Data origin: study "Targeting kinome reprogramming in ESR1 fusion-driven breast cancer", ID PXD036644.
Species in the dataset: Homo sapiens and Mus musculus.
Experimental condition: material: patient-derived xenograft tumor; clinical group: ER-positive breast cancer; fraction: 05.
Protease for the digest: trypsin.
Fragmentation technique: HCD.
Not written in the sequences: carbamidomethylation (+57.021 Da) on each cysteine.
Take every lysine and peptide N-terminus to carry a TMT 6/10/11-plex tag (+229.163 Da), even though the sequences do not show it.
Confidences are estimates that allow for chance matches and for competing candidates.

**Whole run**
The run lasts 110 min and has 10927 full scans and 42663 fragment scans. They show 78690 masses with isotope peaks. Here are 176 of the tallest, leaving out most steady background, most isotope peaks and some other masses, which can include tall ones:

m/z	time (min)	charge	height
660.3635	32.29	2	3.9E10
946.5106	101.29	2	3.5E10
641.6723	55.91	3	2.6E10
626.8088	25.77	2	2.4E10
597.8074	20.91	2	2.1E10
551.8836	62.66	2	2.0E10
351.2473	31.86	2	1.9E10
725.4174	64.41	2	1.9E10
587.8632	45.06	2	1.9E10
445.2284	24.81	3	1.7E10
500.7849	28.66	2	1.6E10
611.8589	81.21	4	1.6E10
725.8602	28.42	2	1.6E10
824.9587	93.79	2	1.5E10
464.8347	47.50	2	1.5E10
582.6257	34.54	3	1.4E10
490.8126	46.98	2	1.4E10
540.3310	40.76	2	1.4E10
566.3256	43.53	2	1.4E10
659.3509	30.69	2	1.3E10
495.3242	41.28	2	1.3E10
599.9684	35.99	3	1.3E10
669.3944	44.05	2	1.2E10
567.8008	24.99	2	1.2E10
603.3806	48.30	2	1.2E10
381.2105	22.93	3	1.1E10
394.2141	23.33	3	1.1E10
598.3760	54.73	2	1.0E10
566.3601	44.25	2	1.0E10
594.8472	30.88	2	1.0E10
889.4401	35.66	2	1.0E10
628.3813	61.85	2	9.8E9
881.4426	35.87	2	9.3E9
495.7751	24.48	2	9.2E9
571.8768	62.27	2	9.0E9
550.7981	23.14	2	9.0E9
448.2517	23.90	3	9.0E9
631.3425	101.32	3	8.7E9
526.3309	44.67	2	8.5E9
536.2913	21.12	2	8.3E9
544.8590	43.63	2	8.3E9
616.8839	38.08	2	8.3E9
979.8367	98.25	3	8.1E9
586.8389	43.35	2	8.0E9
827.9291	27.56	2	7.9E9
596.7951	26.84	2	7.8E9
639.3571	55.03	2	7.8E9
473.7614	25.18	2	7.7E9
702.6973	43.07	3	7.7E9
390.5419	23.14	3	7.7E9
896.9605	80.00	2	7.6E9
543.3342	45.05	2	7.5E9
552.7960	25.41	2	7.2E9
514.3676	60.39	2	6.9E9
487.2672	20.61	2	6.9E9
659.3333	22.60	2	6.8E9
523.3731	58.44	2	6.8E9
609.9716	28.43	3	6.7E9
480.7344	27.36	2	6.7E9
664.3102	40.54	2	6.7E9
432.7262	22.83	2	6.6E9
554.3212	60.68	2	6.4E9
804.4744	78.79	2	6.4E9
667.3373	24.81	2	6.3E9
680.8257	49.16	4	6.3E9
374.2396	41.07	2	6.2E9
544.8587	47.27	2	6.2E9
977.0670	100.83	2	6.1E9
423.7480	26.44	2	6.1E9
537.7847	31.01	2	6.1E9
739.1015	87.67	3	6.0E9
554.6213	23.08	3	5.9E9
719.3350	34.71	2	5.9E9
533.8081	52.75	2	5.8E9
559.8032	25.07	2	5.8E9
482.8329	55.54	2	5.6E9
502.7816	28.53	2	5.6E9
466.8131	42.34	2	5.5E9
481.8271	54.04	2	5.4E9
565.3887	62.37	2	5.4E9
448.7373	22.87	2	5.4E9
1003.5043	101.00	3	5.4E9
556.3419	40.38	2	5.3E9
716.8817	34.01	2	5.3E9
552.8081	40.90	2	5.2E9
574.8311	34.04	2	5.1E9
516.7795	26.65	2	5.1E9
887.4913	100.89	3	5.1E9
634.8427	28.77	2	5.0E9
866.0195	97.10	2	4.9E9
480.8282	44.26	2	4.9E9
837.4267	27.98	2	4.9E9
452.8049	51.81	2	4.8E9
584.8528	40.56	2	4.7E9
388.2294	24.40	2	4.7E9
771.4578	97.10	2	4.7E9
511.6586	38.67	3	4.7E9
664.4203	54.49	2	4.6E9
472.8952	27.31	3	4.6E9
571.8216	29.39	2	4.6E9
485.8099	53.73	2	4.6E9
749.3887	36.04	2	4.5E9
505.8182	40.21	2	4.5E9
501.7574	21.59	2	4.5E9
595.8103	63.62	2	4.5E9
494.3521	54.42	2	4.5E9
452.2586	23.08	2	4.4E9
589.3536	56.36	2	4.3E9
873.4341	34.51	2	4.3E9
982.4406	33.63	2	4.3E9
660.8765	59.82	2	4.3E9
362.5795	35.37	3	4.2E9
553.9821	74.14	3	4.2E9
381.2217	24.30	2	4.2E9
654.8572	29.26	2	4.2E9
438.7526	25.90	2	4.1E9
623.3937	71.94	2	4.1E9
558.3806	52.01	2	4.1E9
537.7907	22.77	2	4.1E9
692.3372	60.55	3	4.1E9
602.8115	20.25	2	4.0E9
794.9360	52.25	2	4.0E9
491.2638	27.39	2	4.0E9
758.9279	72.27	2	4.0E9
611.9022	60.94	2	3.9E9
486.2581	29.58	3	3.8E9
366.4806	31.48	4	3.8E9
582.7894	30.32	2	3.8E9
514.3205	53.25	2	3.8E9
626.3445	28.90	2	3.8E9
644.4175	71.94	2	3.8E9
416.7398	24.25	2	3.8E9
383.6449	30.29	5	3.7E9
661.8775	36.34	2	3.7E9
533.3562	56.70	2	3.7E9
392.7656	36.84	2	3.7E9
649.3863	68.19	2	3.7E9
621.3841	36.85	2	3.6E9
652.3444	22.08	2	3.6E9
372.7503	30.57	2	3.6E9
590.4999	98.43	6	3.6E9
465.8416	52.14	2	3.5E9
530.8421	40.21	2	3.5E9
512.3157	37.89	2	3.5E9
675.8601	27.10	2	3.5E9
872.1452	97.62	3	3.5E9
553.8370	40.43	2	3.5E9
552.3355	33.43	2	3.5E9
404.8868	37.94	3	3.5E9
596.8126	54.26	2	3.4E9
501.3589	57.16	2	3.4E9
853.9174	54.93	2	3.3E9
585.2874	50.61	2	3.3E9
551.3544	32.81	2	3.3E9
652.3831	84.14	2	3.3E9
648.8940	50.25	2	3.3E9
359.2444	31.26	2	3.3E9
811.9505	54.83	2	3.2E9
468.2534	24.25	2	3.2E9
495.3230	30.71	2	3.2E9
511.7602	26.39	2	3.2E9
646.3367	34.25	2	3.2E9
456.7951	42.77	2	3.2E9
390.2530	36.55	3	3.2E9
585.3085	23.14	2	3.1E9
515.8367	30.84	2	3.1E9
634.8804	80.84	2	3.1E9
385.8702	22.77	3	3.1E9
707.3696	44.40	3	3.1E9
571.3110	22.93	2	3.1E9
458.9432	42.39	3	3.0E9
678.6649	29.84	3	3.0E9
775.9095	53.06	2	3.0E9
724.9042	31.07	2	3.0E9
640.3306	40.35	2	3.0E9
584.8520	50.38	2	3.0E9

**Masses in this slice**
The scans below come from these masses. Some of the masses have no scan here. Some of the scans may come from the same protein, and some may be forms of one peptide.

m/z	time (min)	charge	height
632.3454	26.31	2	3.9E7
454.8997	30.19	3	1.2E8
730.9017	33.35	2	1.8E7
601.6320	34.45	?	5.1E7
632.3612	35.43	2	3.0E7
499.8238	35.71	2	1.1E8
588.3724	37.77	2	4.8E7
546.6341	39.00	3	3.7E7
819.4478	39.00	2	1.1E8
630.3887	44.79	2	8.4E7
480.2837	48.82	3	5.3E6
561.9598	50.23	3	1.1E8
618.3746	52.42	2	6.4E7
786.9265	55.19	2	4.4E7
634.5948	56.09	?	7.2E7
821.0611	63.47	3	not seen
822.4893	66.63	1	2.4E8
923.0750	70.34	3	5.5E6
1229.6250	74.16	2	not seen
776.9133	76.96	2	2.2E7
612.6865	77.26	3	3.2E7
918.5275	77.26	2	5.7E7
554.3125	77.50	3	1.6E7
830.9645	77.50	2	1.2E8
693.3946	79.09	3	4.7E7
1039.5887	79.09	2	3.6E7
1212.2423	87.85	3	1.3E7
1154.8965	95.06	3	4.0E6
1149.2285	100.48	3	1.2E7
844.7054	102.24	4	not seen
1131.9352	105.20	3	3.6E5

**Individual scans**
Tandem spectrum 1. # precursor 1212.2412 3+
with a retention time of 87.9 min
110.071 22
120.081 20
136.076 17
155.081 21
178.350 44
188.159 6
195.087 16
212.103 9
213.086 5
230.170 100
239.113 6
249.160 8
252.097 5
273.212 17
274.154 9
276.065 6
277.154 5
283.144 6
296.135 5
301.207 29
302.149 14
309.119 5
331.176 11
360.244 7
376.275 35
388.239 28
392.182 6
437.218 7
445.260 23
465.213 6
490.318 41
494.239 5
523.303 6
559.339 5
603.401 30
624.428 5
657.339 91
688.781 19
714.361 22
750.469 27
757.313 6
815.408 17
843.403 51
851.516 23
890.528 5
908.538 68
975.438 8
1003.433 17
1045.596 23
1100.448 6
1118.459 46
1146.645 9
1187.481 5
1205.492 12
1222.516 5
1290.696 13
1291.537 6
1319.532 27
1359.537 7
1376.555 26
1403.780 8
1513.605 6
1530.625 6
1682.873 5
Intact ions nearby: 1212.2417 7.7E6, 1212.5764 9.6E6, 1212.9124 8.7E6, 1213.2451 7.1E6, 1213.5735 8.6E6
Suggested sequence: ASGPDGECDSNGPGFYLYDLGSTHGTFLNK 99%
From: Kanadaptin (SLC4A1AP, Q9BWU0)
Peaks accounted for: immonium H (110.071) | immonium F (120.081) | immonium Y (136.076) | internal GP (155.081) | internal HG (195.087) | internal GPG (212.103) | internal PD (213.086) | cleaved tag (230.170) | internal TH (239.113) | internal YL-CO (249.160) | a1 (273.212) | internal CD (276.065) | internal YL (277.154) | internal THG (296.135) | b1 (301.207) | internal PGF (302.149) | a2 (360.244) | y1 (376.275) | b2 (388.239) | internal LYD (392.182) | b3 (445.260) | internal PGFY (465.213) | y2 (490.318) | y7 2+ (523.303) | y3 (603.401) | b5 (657.339) | b6 (714.361) | y4 (750.469) | a7 (815.408) | b7 (843.403) | y5 (851.516) | y6-H2O (890.528) | y6 (908.538) | a8 (975.438) | b8 (1003.433) | y7 (1045.596) | b9-H2O (1100.448) | b9 (1118.459) | y8 (1146.645) | b10-H2O (1187.481) | b10 (1205.492) | y10 (1290.696) | a11 (1291.537) | b11 (1319.532) | b12-NH3 (1359.537) | b12 (1376.555) | y11 (1403.780) | b14-NH3 (1513.605) | b14 (1530.625)

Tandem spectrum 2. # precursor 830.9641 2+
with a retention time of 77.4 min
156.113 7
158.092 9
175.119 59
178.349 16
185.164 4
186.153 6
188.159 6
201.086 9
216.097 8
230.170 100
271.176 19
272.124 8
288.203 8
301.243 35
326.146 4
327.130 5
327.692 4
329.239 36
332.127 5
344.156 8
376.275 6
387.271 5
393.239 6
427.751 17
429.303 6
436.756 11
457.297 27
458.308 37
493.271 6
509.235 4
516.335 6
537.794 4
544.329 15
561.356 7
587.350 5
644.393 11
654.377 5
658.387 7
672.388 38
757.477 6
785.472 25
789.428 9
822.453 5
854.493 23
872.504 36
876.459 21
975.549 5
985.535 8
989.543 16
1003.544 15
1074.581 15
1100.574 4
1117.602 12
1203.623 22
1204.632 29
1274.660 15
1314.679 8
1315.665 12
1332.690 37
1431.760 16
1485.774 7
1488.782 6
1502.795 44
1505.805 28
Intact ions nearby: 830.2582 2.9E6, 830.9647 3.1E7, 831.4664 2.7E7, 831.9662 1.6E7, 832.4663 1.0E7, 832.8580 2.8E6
Suggested sequence: VQSQLSMAEAVLR 99%
From: FYVE and coiled-coil domain-containing protein 1 (FYCO1, Q9BQS8)
Peaks accounted for: y1-NH3 (158.092) | y1 (175.119) | internal AE (201.086) | internal QS (216.097) | cleaved tag (230.170) | y2-NH3 (271.176) | internal AEA (272.124) | y2 (288.203) | a1 (301.243) | internal QSQ-H2O (326.146) | b1 (329.239) | internal MAE (332.127) | internal QSQ (344.156) | y3 (387.271) | a2 (429.303) | b2 (457.297) | y4 (458.308) | a3 (516.335) | b3 (544.329) | y5 (587.350) | a4 (644.393) | b4-H2O (654.377) | y6 (658.387) | b4 (672.388) | a5 (757.477) | b5 (785.472) | y7 (789.428) | prec-NH3 2+ (822.453) | b6-H2O (854.493) | b6 (872.504) | y8 (876.459) | a7 (975.549) | b7-H2O (985.535) | y9 (989.543) | b7 (1003.544) | b8 (1074.581) | y10-NH3 (1100.574) | y10 (1117.602) | b9 (1203.623) | y11 (1204.632) | b10 (1274.660) | y12-H2O (1314.679) | y12-NH3 (1315.665) | y12 (1332.690)

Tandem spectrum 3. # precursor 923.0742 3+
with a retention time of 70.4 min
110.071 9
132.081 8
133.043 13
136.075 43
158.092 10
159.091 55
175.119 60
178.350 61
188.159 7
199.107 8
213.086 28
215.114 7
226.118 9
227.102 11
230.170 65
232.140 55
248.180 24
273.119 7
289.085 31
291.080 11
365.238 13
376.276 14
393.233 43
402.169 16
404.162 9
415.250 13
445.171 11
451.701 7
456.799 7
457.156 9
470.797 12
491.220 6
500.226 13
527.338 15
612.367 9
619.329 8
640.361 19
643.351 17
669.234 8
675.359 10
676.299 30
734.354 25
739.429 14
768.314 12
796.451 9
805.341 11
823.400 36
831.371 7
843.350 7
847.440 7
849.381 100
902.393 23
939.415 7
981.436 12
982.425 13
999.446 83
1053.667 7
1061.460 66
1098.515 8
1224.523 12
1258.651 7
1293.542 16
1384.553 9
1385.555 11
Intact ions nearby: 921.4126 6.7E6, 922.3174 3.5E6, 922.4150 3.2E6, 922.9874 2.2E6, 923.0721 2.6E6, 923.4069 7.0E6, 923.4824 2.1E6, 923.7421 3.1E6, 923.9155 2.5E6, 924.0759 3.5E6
Suggested sequence: YPEDDPDYCVWVPPEGQSGDGR 99%
From: Kanadaptin (SLC4A1AP, Q9BWU0)
Peaks accounted for: immonium C(cam) (133.043) | immonium Y (136.075) | y1-NH3 (158.092) | immonium W (159.091) | y1 (175.119) | internal PE-CO (199.107) | internal DP (213.086) | y2-NH3 (215.114) | internal PE (227.102) | cleaved tag (230.170) | y2 (232.140) | internal GQS (273.119) | a1 (365.238) | b1 (393.233) | y9 2+ (451.701) | internal PEDD (457.156) | y5 (491.220) | y10 2+ (500.226) | b3 (619.329) | internal PEDDPD (669.234) | y7 (676.299) | b4 (734.354) | y8 (805.341) | b5-H2O (831.371) | b5 (849.381) | y9 (902.393) | y10-H2O (981.436) | y10-NH3 (982.425) | y10 (999.446) | b7 (1061.460) | y11 (1098.515) | b8 (1224.523) | b9 (1384.553) | b9 isotope (1385.555)

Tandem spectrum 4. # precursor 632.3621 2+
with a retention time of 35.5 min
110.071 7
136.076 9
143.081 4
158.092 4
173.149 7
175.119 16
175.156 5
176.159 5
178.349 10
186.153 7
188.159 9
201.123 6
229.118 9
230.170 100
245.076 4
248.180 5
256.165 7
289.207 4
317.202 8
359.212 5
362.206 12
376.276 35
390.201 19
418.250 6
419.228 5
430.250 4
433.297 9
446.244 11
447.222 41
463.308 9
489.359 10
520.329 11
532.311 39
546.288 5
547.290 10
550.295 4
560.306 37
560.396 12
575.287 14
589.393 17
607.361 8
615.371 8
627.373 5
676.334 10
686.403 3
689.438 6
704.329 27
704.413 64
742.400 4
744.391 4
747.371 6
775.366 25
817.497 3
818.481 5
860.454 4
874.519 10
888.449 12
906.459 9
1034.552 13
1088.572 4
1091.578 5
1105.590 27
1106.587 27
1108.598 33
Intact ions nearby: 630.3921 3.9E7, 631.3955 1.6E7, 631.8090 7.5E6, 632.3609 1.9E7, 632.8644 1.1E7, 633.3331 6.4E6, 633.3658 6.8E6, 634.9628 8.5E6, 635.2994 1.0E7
Suggested sequence: CGLPSSGK 99%
From: Kinesin-like protein KIF1C (KIF1C, O43896) (or a close relative)
Peaks accounted for: cleaved tag (230.170) | a1 (362.206) | y1 (376.276) | b1 (390.201) | a2 (419.228) | y2 (433.297) | b2 (447.222) | y3 (520.329) | a3 (532.311) | b3 (560.306) | y4 (607.361) | y5-H2O (686.403) | y5 (704.413) | b5 (744.391) | y6 (817.497) | a7 (860.454) | y7 (874.519) | b7 (888.449)

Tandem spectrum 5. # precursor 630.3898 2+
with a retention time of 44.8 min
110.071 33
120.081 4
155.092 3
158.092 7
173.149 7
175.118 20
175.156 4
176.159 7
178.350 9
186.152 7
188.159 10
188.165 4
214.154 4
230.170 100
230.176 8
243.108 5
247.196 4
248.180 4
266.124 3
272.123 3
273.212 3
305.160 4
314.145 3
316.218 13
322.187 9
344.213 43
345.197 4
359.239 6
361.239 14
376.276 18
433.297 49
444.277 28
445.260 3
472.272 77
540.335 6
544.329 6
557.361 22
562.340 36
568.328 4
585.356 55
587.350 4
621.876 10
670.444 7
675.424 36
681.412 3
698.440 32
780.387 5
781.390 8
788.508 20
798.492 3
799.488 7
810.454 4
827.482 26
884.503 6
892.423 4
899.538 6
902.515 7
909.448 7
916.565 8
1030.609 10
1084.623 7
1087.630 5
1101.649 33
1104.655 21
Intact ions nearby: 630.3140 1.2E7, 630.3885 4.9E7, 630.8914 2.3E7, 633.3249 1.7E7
Suggested sequence: NQLLEGK 99%
From: FYVE and coiled-coil domain-containing protein 1 (FYCO1, Q9BQS8)
Peaks accounted for: cleaved tag (230.170) | a1 (316.218) | b1 (344.213) | y1 (376.276) | y2 (433.297) | a2 (444.277) | b2 (472.272) | y3-H2O (544.329) | a3 (557.361) | y3 (562.340) | b3-NH3 (568.328) | b3 (585.356) | prec-NH3 2+ (621.876) | a4 (670.444) | y4 (675.424) | b4-NH3 (681.412) | b4 (698.440) | y5 (788.508) | a5 (799.488) | b5-NH3 (810.454) | b5 (827.482) | b6 (884.503) | y6-NH3 (899.538) | y6 (916.565)

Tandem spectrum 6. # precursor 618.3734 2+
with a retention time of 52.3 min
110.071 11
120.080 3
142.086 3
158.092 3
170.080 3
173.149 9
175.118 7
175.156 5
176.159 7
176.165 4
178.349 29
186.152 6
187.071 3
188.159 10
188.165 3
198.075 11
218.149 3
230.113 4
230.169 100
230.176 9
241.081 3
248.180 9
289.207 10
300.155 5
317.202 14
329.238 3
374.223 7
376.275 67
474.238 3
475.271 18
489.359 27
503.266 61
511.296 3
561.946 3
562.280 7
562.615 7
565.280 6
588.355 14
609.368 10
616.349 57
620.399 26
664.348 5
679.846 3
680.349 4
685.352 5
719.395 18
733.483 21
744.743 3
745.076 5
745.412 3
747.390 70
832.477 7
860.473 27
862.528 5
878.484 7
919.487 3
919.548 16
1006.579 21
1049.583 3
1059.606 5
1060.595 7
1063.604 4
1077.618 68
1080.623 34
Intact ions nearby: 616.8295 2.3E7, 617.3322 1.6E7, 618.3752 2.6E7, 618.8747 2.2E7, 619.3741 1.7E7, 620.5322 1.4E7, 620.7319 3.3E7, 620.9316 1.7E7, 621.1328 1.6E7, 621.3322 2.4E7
Suggested sequence: SGELMIK 99%
From: FYVE and coiled-coil domain-containing protein 1 (FYCO1, Q9BQS8)
Peaks accounted for: internal GE (187.071) | cleaved tag (230.169) | a1 (289.207) | internal GEL (300.155) | b1 (317.202) | b2 (374.223) | y1 (376.275) | a3 (475.271) | y2 (489.359) | b3 (503.266) | a4 (588.355) | prec-H2O 2+ (609.368) | b4 (616.349) | y3 (620.399) | a5 (719.395) | y4 (733.483) | b5 (747.390) | a6 (832.477) | b6 (860.473) | y5 (862.528) | y6 (919.548)

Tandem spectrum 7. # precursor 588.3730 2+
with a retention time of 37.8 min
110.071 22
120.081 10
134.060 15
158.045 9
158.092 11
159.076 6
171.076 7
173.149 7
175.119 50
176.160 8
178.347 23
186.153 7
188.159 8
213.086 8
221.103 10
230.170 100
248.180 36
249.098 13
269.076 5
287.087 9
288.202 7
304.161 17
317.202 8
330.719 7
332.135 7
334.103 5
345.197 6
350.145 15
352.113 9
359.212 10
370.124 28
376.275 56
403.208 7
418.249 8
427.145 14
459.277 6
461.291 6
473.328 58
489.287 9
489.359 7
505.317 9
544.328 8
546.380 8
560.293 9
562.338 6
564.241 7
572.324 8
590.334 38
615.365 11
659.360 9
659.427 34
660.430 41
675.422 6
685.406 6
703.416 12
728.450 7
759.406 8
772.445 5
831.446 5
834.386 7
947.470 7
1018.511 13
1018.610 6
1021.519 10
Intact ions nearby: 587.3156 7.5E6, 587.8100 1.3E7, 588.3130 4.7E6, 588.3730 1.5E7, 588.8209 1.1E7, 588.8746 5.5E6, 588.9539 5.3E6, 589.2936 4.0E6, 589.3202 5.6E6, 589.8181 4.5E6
Suggested sequence: SALEGLK 75%; SAIEGIK 10%; other 15%
The sequence fits with Ile and with Leu.
From: Kinesin-like protein KIF1C (KIF1C, O43896) (or a close relative), if the peptide is right
Fragments explained for the leading candidate: cleaved tag (230.170) | b1 (317.202) | y1 (376.275) | a3 (473.328) | y2 (489.359) | y3 (546.380) | y4 (675.422)

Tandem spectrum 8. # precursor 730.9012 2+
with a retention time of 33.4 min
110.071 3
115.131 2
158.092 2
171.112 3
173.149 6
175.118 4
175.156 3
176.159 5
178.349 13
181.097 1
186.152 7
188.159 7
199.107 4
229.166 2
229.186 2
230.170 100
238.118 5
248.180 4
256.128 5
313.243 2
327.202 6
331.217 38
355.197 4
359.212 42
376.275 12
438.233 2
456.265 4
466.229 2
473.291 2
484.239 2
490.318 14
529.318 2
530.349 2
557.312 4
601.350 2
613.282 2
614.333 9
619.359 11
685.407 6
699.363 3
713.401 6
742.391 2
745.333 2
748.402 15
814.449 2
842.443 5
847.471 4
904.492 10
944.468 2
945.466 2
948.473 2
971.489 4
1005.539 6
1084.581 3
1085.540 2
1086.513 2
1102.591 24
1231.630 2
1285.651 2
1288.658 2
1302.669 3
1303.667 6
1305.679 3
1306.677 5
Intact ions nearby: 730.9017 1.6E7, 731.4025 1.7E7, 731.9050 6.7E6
Suggested sequence: EPTGVEENK 99%
From: E3 ubiquitin-protein ligase RBBP6 (RBBP6, Q7Z6E9)
Peaks accounted for: internal PT-CO (171.112) | internal PT-H2O (181.097) | internal PT (199.107) | cleaved tag (230.170) | internal PTG-H2O (238.118) | internal PTG (256.128) | a1 (331.217) | internal PTGV (355.197) | b1 (359.212) | y1 (376.275) | b2 (456.265) | y2-NH3 (473.291) | internal PTGVE (484.239) | y2 (490.318) | a3 (529.318) | b3 (557.312) | y3-H2O (601.350) | internal PTGVEE (613.282) | b4 (614.333) | y3 (619.359) | a5 (685.407) | b5 (713.401) | y4 (748.402) | a6 (814.449) | b6 (842.443) | y5 (847.471) | y6 (904.492) | b7 (971.489) | y7 (1005.539) | y8-H2O (1084.581) | y8 (1102.591)

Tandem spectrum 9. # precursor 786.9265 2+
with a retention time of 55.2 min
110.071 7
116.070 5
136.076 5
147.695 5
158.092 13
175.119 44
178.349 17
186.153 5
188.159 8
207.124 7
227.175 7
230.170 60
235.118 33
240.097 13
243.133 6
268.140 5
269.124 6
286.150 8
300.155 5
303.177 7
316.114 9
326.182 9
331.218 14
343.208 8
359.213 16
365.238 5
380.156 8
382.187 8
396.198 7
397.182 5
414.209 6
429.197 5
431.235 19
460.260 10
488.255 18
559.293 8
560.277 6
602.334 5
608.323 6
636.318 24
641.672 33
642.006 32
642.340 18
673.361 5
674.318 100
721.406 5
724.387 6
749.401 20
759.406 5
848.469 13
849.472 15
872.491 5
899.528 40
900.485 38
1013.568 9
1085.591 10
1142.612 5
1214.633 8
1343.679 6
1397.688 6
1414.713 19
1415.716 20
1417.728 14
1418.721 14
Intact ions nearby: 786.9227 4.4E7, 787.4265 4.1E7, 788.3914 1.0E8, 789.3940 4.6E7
Suggested sequence: EEADLLLEQQR 99%
From: Kinesin-like protein KIF1C (KIF1C, O43896) (or a close relative)
Peaks accounted for: y1-NH3 (158.092) | y1 (175.119) | internal LL (227.175) | cleaved tag (230.170) | internal LE (243.133) | y2-NH3 (286.150) | internal ADL (300.155) | y2 (303.177) | internal EAD (316.114) | a1 (331.218) | b1 (359.213) | y3-NH3 (414.209) | internal EADL (429.197) | y3 (431.235) | a2 (460.260) | b2 (488.255) | b3 (559.293) | y4 (560.277) | y5 (673.361) | b4 (674.318) | a6 (872.491) | y7 (899.528) | b6 (900.485) | b7 (1013.568) | y9 (1085.591) | b8 (1142.612) | y10 (1214.633)
Probably mixed in: YGGELVPHFPAR, charge 2, m/z 786.43; its peaks: y3 (343.208) | b4 (636.318) | y6 (724.387) | b5 (749.401) | b6 (848.469)

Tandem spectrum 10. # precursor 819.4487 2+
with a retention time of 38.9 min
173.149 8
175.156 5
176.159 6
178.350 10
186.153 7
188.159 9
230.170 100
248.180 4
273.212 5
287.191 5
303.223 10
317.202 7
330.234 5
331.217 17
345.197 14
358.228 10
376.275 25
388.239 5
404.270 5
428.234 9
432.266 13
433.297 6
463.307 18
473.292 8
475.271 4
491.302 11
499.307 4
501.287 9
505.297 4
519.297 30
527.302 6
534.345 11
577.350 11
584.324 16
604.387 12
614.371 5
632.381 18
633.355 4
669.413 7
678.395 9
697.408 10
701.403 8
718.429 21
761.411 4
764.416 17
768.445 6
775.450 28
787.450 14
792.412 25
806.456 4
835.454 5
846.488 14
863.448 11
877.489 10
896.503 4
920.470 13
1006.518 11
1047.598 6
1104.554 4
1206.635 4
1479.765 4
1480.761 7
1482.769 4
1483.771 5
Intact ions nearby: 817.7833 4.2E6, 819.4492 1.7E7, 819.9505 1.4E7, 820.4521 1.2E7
Suggested sequence: TTSLCAGPSASK 99%
From: Kanadaptin (SLC4A1AP, Q9BWU0)
Peaks accounted for: cleaved tag (230.170) | a1 (303.223) | b1 (331.217) | y1 (376.275) | a2 (404.270) | b2 (432.266) | y2 (463.307) | a3 (491.302) | b3-H2O (501.287) | b3 (519.297) | y3 (534.345) | a4 (604.387) | b4-H2O (614.371) | b4 (632.381) | y5-NH3 (701.403) | y5 (718.429) | a5 (764.416) | y6 (775.450) | b5 (792.412) | a6 (835.454) | y7 (846.488) | b6 (863.448) | b7 (920.470) | y8 (1006.518) | b9 (1104.554) | y10 (1206.635)

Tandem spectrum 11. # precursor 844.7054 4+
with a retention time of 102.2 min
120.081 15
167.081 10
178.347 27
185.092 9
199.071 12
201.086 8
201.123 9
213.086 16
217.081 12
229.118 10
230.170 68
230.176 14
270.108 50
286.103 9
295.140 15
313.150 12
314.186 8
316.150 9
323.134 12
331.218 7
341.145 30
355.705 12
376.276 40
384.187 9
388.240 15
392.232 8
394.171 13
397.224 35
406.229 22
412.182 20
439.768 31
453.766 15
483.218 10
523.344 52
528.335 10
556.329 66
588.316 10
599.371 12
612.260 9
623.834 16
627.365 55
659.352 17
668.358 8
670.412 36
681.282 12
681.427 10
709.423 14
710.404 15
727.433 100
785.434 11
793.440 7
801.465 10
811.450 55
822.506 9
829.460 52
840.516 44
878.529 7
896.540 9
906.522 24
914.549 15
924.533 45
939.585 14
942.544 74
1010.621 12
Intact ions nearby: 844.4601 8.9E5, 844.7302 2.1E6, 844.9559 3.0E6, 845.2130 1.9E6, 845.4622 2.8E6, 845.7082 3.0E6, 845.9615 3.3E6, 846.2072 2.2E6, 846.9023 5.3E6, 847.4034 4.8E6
Suggested sequence: no reliable match

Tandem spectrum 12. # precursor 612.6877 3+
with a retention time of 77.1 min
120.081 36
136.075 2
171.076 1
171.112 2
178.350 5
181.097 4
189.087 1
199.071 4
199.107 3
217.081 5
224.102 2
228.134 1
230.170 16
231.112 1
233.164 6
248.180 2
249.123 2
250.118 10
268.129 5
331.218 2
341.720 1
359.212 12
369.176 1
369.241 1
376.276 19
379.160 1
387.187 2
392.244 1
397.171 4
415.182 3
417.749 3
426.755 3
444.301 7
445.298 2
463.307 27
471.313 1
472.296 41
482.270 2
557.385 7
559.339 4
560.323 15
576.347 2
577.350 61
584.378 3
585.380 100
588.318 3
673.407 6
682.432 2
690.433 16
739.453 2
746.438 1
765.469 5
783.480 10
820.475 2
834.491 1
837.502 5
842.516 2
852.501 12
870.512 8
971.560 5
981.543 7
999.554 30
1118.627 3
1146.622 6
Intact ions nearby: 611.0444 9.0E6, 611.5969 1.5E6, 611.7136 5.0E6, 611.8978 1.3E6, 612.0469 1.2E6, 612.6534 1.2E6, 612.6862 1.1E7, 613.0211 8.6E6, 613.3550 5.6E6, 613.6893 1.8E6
Suggested sequence: EIIPTSEFINSK 99%
From: E3 ubiquitin-protein ligase TRIP12 (TRIP12, Q14669)
Peaks accounted for: immonium F (120.081) | internal TS-H2O (171.076) | internal PT-CO (171.112) | internal PT-H2O (181.097) | internal TS (189.087) | internal SE-H2O (199.071) | internal PT (199.107) | internal SE (217.081) | internal IN (228.134) | cleaved tag (230.170) | a1 (331.218) | b1 (359.212) | y1 (376.276) | internal PTSE (415.182) | a2 (444.301) | y2-H2O (445.298) | y2 (463.307) | b2 (472.296) | a3 (557.385) | y3-H2O (559.339) | y3-NH3 (560.323) | y3 (577.350) | b3 (585.380) | y4-NH3 (673.407) | b4 (682.432) | y4 (690.433) | b5-H2O (765.469) | b5 (783.480) | y5-NH3 (820.475) | y5 (837.502) | a6 (842.516) | b6-H2O (852.501) | b6 (870.512) | a7 (971.560) | b7-H2O (981.543) | b7 (999.554) | a8 (1118.627) | b8 (1146.622)

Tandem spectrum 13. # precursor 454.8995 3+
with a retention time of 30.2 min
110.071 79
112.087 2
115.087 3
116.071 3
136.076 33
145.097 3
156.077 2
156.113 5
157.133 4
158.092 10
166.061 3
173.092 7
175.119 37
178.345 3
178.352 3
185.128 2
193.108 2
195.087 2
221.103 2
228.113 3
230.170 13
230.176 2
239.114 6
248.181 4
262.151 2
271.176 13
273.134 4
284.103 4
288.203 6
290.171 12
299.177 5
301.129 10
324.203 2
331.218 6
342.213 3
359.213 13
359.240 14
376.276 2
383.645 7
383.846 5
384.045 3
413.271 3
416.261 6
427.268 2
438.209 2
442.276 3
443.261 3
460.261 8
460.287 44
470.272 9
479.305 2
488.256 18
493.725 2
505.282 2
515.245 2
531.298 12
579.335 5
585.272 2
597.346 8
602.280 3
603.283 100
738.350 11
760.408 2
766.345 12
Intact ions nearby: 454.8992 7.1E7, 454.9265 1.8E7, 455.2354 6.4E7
Suggested sequence: EEDYHTALR 99%
From: FYVE and coiled-coil domain-containing protein 1 (FYCO1, Q9BQS8)
Peaks accounted for: immonium H (110.071) | immonium R-NH3 (112.087) | immonium Y (136.076) | internal TA-CO (145.097) | internal AL-CO (157.133) | y1-NH3 (158.092) | internal TA (173.092) | y1 (175.119) | internal AL (185.128) | internal HT-H2O (221.103) | cleaved tag (230.170) | internal HT (239.114) | y2-NH3 (271.176) | internal YH-CO (273.134) | y2 (288.203) | y5-H2O 2+ (290.171) | y5 2+ (299.177) | internal YH (301.129) | a1 (331.218) | y3-NH3 (342.213) | b1 (359.213) | y3 (359.240) | y4-H2O (442.276) | y4-NH3 (443.261) | a2 (460.261) | y4 (460.287) | b2 (488.256) | b6-H2O 2+ (493.725) | y5-H2O (579.335) | b3-H2O (585.272) | y5 (597.346) | b3 (603.283) | a4 (738.350) | y6 (760.408) | b4 (766.345)

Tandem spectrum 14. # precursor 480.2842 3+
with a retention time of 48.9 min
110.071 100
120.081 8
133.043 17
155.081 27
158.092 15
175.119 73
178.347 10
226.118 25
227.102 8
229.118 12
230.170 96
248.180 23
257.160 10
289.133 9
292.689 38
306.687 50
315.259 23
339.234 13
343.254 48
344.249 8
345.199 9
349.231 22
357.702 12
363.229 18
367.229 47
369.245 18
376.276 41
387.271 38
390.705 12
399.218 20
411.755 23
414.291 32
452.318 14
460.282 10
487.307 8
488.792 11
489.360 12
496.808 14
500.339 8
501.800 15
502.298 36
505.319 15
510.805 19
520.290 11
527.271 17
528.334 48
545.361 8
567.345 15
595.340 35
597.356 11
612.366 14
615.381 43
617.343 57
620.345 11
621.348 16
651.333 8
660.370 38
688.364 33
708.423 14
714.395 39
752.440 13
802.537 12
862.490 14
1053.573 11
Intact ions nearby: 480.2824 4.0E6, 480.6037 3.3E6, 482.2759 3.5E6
Suggested sequence: RPELPPTLMR 99%
From: Kanadaptin (SLC4A1AP, Q9BWU0)
Peaks accounted for: y1-NH3 (158.092) | y1 (175.119) | cleaved tag (230.170) | y2-NH3 (289.133) | b3 2+ (306.687) | y6 2+ (357.702) | b4 2+ (363.229) | b5 2+ (411.755) | b6 2+ (460.282) | b7-H2O 2+ (501.800) | b7 2+ (510.805) | y4 (520.290) | b8 2+ (567.345) | b3-NH3 (595.340) | b3 (612.366) | y5 (617.343) | b4-NH3 (708.423) | y6 (714.395) | y9 (1053.573)
Probably mixed in: LANCHLDLVR, charge 3, m/z 480.60; its peaks: y3 (387.271) | b2 (414.291) | y4 (502.298) | b3 (528.334) | y5 (615.381) | b4 (688.364) | y6 (752.440)

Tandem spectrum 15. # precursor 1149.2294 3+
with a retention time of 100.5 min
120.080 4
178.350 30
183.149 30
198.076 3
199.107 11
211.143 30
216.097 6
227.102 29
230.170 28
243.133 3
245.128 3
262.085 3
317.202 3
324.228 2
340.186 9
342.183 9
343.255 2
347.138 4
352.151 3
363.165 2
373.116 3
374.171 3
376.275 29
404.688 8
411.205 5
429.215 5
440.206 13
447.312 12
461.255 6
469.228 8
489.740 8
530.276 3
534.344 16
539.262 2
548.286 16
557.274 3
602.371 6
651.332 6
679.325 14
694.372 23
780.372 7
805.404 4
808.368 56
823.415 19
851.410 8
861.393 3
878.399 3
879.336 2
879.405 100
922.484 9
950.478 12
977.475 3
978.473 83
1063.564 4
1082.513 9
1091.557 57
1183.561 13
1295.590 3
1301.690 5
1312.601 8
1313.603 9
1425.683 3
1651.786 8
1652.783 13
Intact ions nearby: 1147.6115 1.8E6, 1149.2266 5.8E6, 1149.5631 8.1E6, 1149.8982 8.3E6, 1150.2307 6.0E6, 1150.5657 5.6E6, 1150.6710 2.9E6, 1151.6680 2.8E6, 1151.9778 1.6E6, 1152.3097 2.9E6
Suggested sequence: SGSSMEAVLPIMSQFPEIETCVECSAK 99%
From: Mitochondrial Rho GTPase 2 (RHOT2, Q8IXI1)
Peaks accounted for: immonium F (120.080) | internal LP-CO (183.149) | internal PE-CO (199.107) | internal LP (211.143) | internal SQ (216.097) | internal PE (227.102) | cleaved tag (230.170) | internal EI (243.133) | internal FP (245.128) | internal TC (262.085) | b1 (317.202) | internal LPI (324.228) | internal PEI (340.186) | internal PIM (342.183) | internal MSQ (347.138) | internal SQF (363.165) | internal FPE (374.171) | y1 (376.275) | internal PIMS (429.215) | y2 (447.312) | b3 (461.255) | internal PEIE (469.228) | b4-H2O (530.276) | y3 (534.344) | b4 (548.286) | internal PIMSQ (557.274) | a5 (651.332) | b5 (679.325) | y4 (694.372) | a6 (780.372) | y5-H2O (805.404) | b6 (808.368) | y5 (823.415) | a7 (851.410) | b7-H2O (861.393) | b7 (879.405) | y6 (922.484) | a8 (950.478) | b8 (978.473) | a9 (1063.564) | y7 (1082.513) | b9 (1091.557) | y8 (1183.561) | b11 (1301.690) | y9 (1312.601) | y9 isotope (1313.603) | y10 (1425.683) | y12 (1651.786) | y12 isotope (1652.783)

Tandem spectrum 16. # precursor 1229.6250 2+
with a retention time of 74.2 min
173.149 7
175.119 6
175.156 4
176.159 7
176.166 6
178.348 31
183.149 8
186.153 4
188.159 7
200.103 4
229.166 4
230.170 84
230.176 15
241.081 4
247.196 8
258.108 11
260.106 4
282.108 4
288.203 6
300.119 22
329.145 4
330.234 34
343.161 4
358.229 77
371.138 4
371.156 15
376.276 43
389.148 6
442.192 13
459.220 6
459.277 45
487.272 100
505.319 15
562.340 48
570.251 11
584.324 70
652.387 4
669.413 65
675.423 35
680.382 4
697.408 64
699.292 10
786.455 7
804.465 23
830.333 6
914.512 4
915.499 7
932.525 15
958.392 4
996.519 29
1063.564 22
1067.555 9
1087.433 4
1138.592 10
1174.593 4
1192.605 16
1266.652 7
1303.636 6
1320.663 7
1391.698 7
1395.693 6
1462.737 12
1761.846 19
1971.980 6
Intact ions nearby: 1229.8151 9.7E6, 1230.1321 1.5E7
Suggested sequence: QEPIPSDAAQEMQELGEK 99%
From: FYVE and coiled-coil domain-containing protein 1 (FYCO1, Q9BQS8)
Peaks accounted for: internal AQ (200.103) | cleaved tag (230.170) | internal QE (258.108) | internal MQ (260.106) | internal PSD-H2O (282.108) | internal PSD (300.119) | internal AQE (329.145) | a1 (330.234) | b1 (358.229) | internal QEM-H2O (371.138) | internal PSDA (371.156) | y1 (376.276) | internal QEM (389.148) | internal PSDAA (442.192) | a2 (459.277) | b2 (487.272) | y2 (505.319) | y3 (562.340) | internal PSDAAQ (570.251) | b3 (584.324) | a4 (669.413) | y4 (675.423) | b4-NH3 (680.382) | b4 (697.408) | y5-H2O (786.455) | y5 (804.465) | y6-H2O (914.512) | y6-NH3 (915.499) | y6 (932.525) | b7 (996.519) | y7 (1063.564) | b8 (1067.555) | b9 (1138.592) | y8-H2O (1174.593) | y8 (1192.605) | b10 (1266.652) | y9-NH3 (1303.636) | y9 (1320.663) | y10 (1391.698) | b11 (1395.693) | y11 (1462.737) | y14 (1761.846) | y16 (1971.980)

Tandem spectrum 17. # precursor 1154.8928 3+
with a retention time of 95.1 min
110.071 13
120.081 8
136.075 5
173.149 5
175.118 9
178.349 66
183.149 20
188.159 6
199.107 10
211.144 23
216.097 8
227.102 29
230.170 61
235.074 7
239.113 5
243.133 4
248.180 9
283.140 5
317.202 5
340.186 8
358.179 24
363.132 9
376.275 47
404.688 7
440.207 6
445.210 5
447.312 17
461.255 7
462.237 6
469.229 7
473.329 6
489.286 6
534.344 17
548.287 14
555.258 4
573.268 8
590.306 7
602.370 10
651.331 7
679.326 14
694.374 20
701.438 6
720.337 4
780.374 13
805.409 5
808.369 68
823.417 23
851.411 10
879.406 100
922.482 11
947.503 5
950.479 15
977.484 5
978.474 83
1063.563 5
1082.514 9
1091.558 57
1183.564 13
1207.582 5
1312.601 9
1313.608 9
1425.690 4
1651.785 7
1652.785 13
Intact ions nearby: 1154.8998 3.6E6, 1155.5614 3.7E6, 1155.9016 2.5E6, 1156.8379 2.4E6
Suggested sequence: SGSSMEAVLPIM(+15.99)SQFPEIETCVECSAK picked at isotope +1 80%; SGSSMEAVLP(+15.99)IMSQFPEIETCVECSAK picked at isotope +1 15%
Positional isomers that this scan does not fully resolve.
From: Mitochondrial Rho GTPase 2 (RHOT2, Q8IXI1)
Fragments explained for the leading candidate: immonium F (120.081) | internal LP-CO (183.149) | internal PE-CO (199.107) | internal LP (211.144) | internal SQ (216.097) | internal PE (227.102) | cleaved tag (230.170) | internal M(+15.99)S (235.074) | internal EI (243.133) | b1 (317.202) | internal PEI (340.186) | internal PIM(+15.99) (358.179) | internal M(+15.99)SQ (363.132) | y1 (376.275) | internal PIM(+15.99)S (445.210) | y2 (447.312) | b3 (461.255) | internal PEIE (469.229) | y3 (534.344) | b4 (548.287) | internal PIM(+15.99)SQ (573.268) | a5 (651.331) | b5 (679.326) | y4 (694.374) | internal PIM(+15.99)SQF (720.337) | a6 (780.374) | y5-H2O (805.409) | b6 (808.369) | y5 (823.417) | a7 (851.411) | b7 (879.406) | y6 (922.482) | a8 (950.479) | b8 (978.474) | a9 (1063.563) | y7 (1082.514) | b9 (1091.558) | y8 (1183.564) | y9 (1312.601) | y9 isotope (1313.608) | y10 (1425.690) | y12 (1651.785) | y12 isotope (1652.785)

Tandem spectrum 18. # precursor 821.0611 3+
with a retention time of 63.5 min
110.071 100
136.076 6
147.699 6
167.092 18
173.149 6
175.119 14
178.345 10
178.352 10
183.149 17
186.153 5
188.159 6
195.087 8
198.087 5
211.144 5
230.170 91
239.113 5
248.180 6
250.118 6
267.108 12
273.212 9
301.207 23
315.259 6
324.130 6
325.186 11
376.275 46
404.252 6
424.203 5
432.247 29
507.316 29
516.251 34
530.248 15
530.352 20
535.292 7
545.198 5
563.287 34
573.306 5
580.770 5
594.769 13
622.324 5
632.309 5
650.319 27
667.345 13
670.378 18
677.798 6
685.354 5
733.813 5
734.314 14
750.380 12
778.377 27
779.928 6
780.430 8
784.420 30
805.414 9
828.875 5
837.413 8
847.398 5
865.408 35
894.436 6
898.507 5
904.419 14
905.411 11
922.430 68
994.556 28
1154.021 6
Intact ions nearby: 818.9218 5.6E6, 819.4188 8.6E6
Suggested sequence: AMMSQSGHEYDPINYMK picked at isotope +1 99%
From: E3 ubiquitin-protein ligase RBBP6 (RBBP6, Q7Z6E9)
Peaks accounted for: immonium H (110.071) | immonium Y (136.076) | internal GH-CO (167.092) | internal PI-CO (183.149) | internal GH (195.087) | internal PI (211.144) | cleaved tag (230.170) | internal HE-CO (239.113) | internal HE (267.108) | a1 (273.212) | b1 (301.207) | internal GHE (324.130) | internal PIN (325.186) | y1 (376.275) | a2 (404.252) | b2 (432.247) | y2 (507.316) | b8 2+ (530.248) | a3 (535.292) | internal HEYD (545.198) | b3 (563.287) | b9 2+ (594.769) | a4 (622.324) | b4-H2O (632.309) | b4 (650.319) | y3 (670.378) | b11 2+ (733.813) | b11 2+ isotope (734.314) | a5 (750.380) | b5 (778.377) | y4 (784.420) | a6 (837.413) | b6-H2O (847.398) | b6 (865.408) | a7 (894.436) | b7-H2O (904.419) | b7-NH3 (905.411) | b7 (922.430) | y6 (994.556)

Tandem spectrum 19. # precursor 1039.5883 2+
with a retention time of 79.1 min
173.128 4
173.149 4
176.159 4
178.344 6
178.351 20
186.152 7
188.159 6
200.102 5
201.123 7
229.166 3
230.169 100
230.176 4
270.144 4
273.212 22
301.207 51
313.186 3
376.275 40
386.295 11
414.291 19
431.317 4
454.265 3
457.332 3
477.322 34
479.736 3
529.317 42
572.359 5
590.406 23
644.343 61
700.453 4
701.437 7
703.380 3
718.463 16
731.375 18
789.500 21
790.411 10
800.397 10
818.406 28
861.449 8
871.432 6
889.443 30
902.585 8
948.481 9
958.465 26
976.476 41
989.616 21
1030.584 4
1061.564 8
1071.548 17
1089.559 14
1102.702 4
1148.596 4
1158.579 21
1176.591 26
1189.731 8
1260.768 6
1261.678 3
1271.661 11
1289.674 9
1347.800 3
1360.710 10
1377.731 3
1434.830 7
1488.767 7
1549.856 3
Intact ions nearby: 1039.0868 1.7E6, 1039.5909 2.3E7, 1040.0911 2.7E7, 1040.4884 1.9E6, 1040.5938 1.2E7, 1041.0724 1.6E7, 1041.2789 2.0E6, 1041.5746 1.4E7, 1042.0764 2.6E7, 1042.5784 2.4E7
Suggested sequence: AIDDSSASISLAQLTK 99%
From: E3 ubiquitin-protein ligase RBBP6 (RBBP6, Q7Z6E9)
Peaks accounted for: internal SI-CO (173.128) | internal AQ (200.102) | internal SI (201.123) | cleaved tag (230.169) | a1 (273.212) | b1 (301.207) | internal LAQ (313.186) | y1 (376.275) | a2 (386.295) | b2 (414.291) | y2 (477.322) | b3 (529.317) | y3 (590.406) | b4 (644.343) | y4-H2O (700.453) | y4-NH3 (701.437) | a5 (703.380) | y4 (718.463) | b5 (731.375) | y5 (789.500) | a6 (790.411) | b6-H2O (800.397) | b6 (818.406) | a7 (861.449) | b7-H2O (871.432) | b7 (889.443) | y6 (902.585) | a8 (948.481) | b8-H2O (958.465) | b8 (976.476) | y7 (989.616) | prec-H2O 2+ (1030.584) | a9 (1061.564) | b9-H2O (1071.548) | b9 (1089.559) | y8 (1102.702) | a10 (1148.596) | b10-H2O (1158.579) | b10 (1176.591) | y9 (1189.731) | y10 (1260.768) | a11 (1261.678) | b11-H2O (1271.661) | b11 (1289.674) | y11 (1347.800) | b12 (1360.710) | y12 (1434.830) | b13 (1488.767) | y13 (1549.856)

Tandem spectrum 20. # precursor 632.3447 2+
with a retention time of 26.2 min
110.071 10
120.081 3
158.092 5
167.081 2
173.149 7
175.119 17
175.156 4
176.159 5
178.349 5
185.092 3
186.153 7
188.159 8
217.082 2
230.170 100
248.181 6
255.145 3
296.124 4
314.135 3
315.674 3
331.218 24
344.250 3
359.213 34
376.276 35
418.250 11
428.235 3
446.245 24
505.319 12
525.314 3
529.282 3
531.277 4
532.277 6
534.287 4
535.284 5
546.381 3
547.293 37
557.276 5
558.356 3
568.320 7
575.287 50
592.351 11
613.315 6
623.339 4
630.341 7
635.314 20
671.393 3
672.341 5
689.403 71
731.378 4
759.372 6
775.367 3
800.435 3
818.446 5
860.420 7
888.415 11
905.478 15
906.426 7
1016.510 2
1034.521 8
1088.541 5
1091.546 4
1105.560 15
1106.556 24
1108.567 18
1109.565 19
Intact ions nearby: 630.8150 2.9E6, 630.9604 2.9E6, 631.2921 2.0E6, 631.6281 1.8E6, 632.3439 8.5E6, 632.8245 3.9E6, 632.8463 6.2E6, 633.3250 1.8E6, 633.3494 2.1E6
Suggested sequence: ESEPSEK 99%
From: E3 ubiquitin-protein ligase RBBP6 (RBBP6, Q7Z6E9)
Peaks accounted for: internal PS-H2O (167.081) | internal PS (185.092) | internal SE (217.082) | cleaved tag (230.170) | internal SEP-H2O (296.124) | internal SEP (314.135) | a1 (331.218) | b1 (359.213) | y1 (376.276) | a2 (418.250) | b2-H2O (428.235) | b2 (446.245) | y2 (505.319) | a3 (547.293) | b3-H2O (557.276) | b3 (575.287) | y3 (592.351) | prec-H2O 2+ (623.339) | y4-H2O (671.393) | b4 (672.341) | y4 (689.403) | a5 (731.378) | b5 (759.372) | y5-H2O (800.435) | y5 (818.446) | a6 (860.420) | b6 (888.415) | y6 (905.478)

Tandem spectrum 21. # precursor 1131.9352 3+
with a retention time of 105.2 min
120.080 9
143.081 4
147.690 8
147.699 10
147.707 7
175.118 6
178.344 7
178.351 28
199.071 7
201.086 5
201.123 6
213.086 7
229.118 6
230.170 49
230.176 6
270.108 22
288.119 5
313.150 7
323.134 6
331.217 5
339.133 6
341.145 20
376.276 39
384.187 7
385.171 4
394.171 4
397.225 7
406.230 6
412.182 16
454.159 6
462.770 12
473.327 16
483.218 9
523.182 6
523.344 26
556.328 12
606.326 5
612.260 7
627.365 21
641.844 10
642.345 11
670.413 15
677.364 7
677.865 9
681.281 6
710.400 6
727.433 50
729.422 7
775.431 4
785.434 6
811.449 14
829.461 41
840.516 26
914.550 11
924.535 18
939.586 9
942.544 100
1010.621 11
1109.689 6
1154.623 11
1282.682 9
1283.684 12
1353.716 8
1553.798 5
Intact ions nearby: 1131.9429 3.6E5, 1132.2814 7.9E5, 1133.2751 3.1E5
Suggested sequence: TGPAATTLPDGAAAESLVESSEVAVIGFFK 90%
From: Protein disulfide-isomerase (P4HB, P07237)
Peaks accounted for: immonium F (120.080) | internal AA (143.081) | internal AE (201.086) | internal SL (201.123) | internal PD (213.086) | internal VE (229.118) | cleaved tag (230.170) | internal PDG (270.108) | internal AES (288.119) | b1 (331.217) | internal PDGA (341.145) | y1 (376.276) | internal PDGAA (412.182) | internal PDGAAA (483.218) | y2 (523.344) | b4 (556.328) | b5 (627.365) | y3 (670.413) | b6-H2O (710.400) | y4 (727.433) | b7-H2O (811.449) | b7 (829.461) | y5 (840.516) | a8 (914.550) | b8-H2O (924.535) | y6 (939.586) | b8 (942.544) | y7 (1010.621) | y8 (1109.689) | b10 (1154.623) | b12 (1282.682) | b12 isotope (1283.684) | b13 (1353.716) | b15 (1553.798)

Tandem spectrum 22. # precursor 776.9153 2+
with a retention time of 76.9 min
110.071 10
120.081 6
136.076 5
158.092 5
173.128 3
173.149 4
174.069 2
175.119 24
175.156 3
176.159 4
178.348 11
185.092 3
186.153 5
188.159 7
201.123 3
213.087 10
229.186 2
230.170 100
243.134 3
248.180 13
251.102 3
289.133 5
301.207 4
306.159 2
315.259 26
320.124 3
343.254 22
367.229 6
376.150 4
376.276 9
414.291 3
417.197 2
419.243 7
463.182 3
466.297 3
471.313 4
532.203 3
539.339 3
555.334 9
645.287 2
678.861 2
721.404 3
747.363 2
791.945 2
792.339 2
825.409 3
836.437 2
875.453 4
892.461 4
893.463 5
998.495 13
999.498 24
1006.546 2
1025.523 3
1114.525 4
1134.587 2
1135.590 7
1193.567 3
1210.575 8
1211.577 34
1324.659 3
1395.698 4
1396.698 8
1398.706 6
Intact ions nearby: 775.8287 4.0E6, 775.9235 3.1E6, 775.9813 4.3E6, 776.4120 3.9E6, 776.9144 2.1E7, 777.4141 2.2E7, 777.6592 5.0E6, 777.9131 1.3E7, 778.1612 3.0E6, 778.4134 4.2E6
Suggested sequence: LPDYSSIEIMR 99%
From: E3 ubiquitin-protein ligase TRIP12 (TRIP12, Q14669)
Peaks accounted for: immonium Y (136.076) | y1-NH3 (158.092) | y1 (175.119) | cleaved tag (230.170) | y2-NH3 (289.133) | y2 (306.159) | a1 (315.259) | b1 (343.254) | internal PDY (376.150) | internal SSIE (417.197) | y3 (419.243) | internal PDYS (463.182) | b3 (555.334) | b6 (892.461) | y8 (998.495) | b8 (1134.587) | y10 (1210.575)

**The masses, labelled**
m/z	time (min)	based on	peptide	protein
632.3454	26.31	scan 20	ESEPSEK	RBBP6
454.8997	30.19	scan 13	EEDYHTALR	FYCO1
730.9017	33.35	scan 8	EPTGVEENK	RBBP6
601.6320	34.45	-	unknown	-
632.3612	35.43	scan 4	CGLPSSGK	KIF1C (or a close relative)
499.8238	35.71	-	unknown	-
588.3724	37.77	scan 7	SALEGLK (uncertain)	KIF1C (or a close relative), if the peptide is right
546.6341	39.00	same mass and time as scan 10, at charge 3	TTSLCAGPSASK	SLC4A1AP
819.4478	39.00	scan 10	TTSLCAGPSASK	SLC4A1AP
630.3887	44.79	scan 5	NQLLEGK	FYCO1
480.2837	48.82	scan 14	RPELPPTLMR	SLC4A1AP
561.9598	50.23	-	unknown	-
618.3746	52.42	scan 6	SGELMIK	FYCO1
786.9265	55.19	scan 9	EEADLLLEQQR	KIF1C (or a close relative)
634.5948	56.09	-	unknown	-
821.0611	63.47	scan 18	AMMSQSGHEYDPINYMK picked at isotope +1	RBBP6
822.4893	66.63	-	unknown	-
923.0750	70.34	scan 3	YPEDDPDYCVWVPPEGQSGDGR	SLC4A1AP
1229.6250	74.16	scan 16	QEPIPSDAAQEMQELGEK	FYCO1
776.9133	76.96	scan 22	LPDYSSIEIMR	TRIP12
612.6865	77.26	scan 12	EIIPTSEFINSK	TRIP12
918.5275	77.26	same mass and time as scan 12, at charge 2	EIIPTSEFINSK	TRIP12
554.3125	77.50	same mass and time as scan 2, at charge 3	VQSQLSMAEAVLR	FYCO1
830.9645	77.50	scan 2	VQSQLSMAEAVLR	FYCO1
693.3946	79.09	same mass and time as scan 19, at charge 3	AIDDSSASISLAQLTK	RBBP6
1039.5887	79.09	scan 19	AIDDSSASISLAQLTK	RBBP6
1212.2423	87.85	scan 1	ASGPDGECDSNGPGFYLYDLGSTHGTFLNK	SLC4A1AP
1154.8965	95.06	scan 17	SGSSMEAVLPIM(+15.99)SQFPEIETCVECSAK picked at isotope +1 (site uncertain)	RHOT2
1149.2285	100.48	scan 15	SGSSMEAVLPIMSQFPEIETCVECSAK	RHOT2
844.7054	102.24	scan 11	unknown	-
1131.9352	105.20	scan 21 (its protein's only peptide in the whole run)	TGPAATTLPDGAAAESLVESSEVAVIGFFK	P4HB (rests on one peptide)

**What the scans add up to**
- Scans 1, 3, 10 and 14: 4 peptides of Kanadaptin (SLC4A1AP, Q9BWU0). These scans cover residues 163-192, 577-586, 672-683 and 712-733 of its 742 residues.
- Scans 2, 5, 6, 13 and 16: 5 peptides of FYVE and coiled-coil domain-containing protein 1 (FYCO1, Q9BQS8). These scans cover residues 330-338, 389-406, 632-638, 809-821 and 1343-1349 of its 1478 residues.
- Scans 4 and 9: 2 peptides of Kinesin-like protein KIF1C (KIF1C, O43896). These scans cover residues 659-669 and 711-718 of its 1103 residues. Each could also come from a close relative. Scan 7 may belong here too.
- Scans 8, 18, 19 and 20: 4 peptides of E3 ubiquitin-protein ligase RBBP6 (RBBP6, Q7Z6E9). These scans cover residues 101-116, 133-149, 962-970 and 1366-1372 of its 1792 residues.
- Scans 12 and 22: 2 peptides of E3 ubiquitin-protein ligase TRIP12 (TRIP12, Q14669). These scans cover residues 1496-1507 and 1965-1975 of its 1992 residues.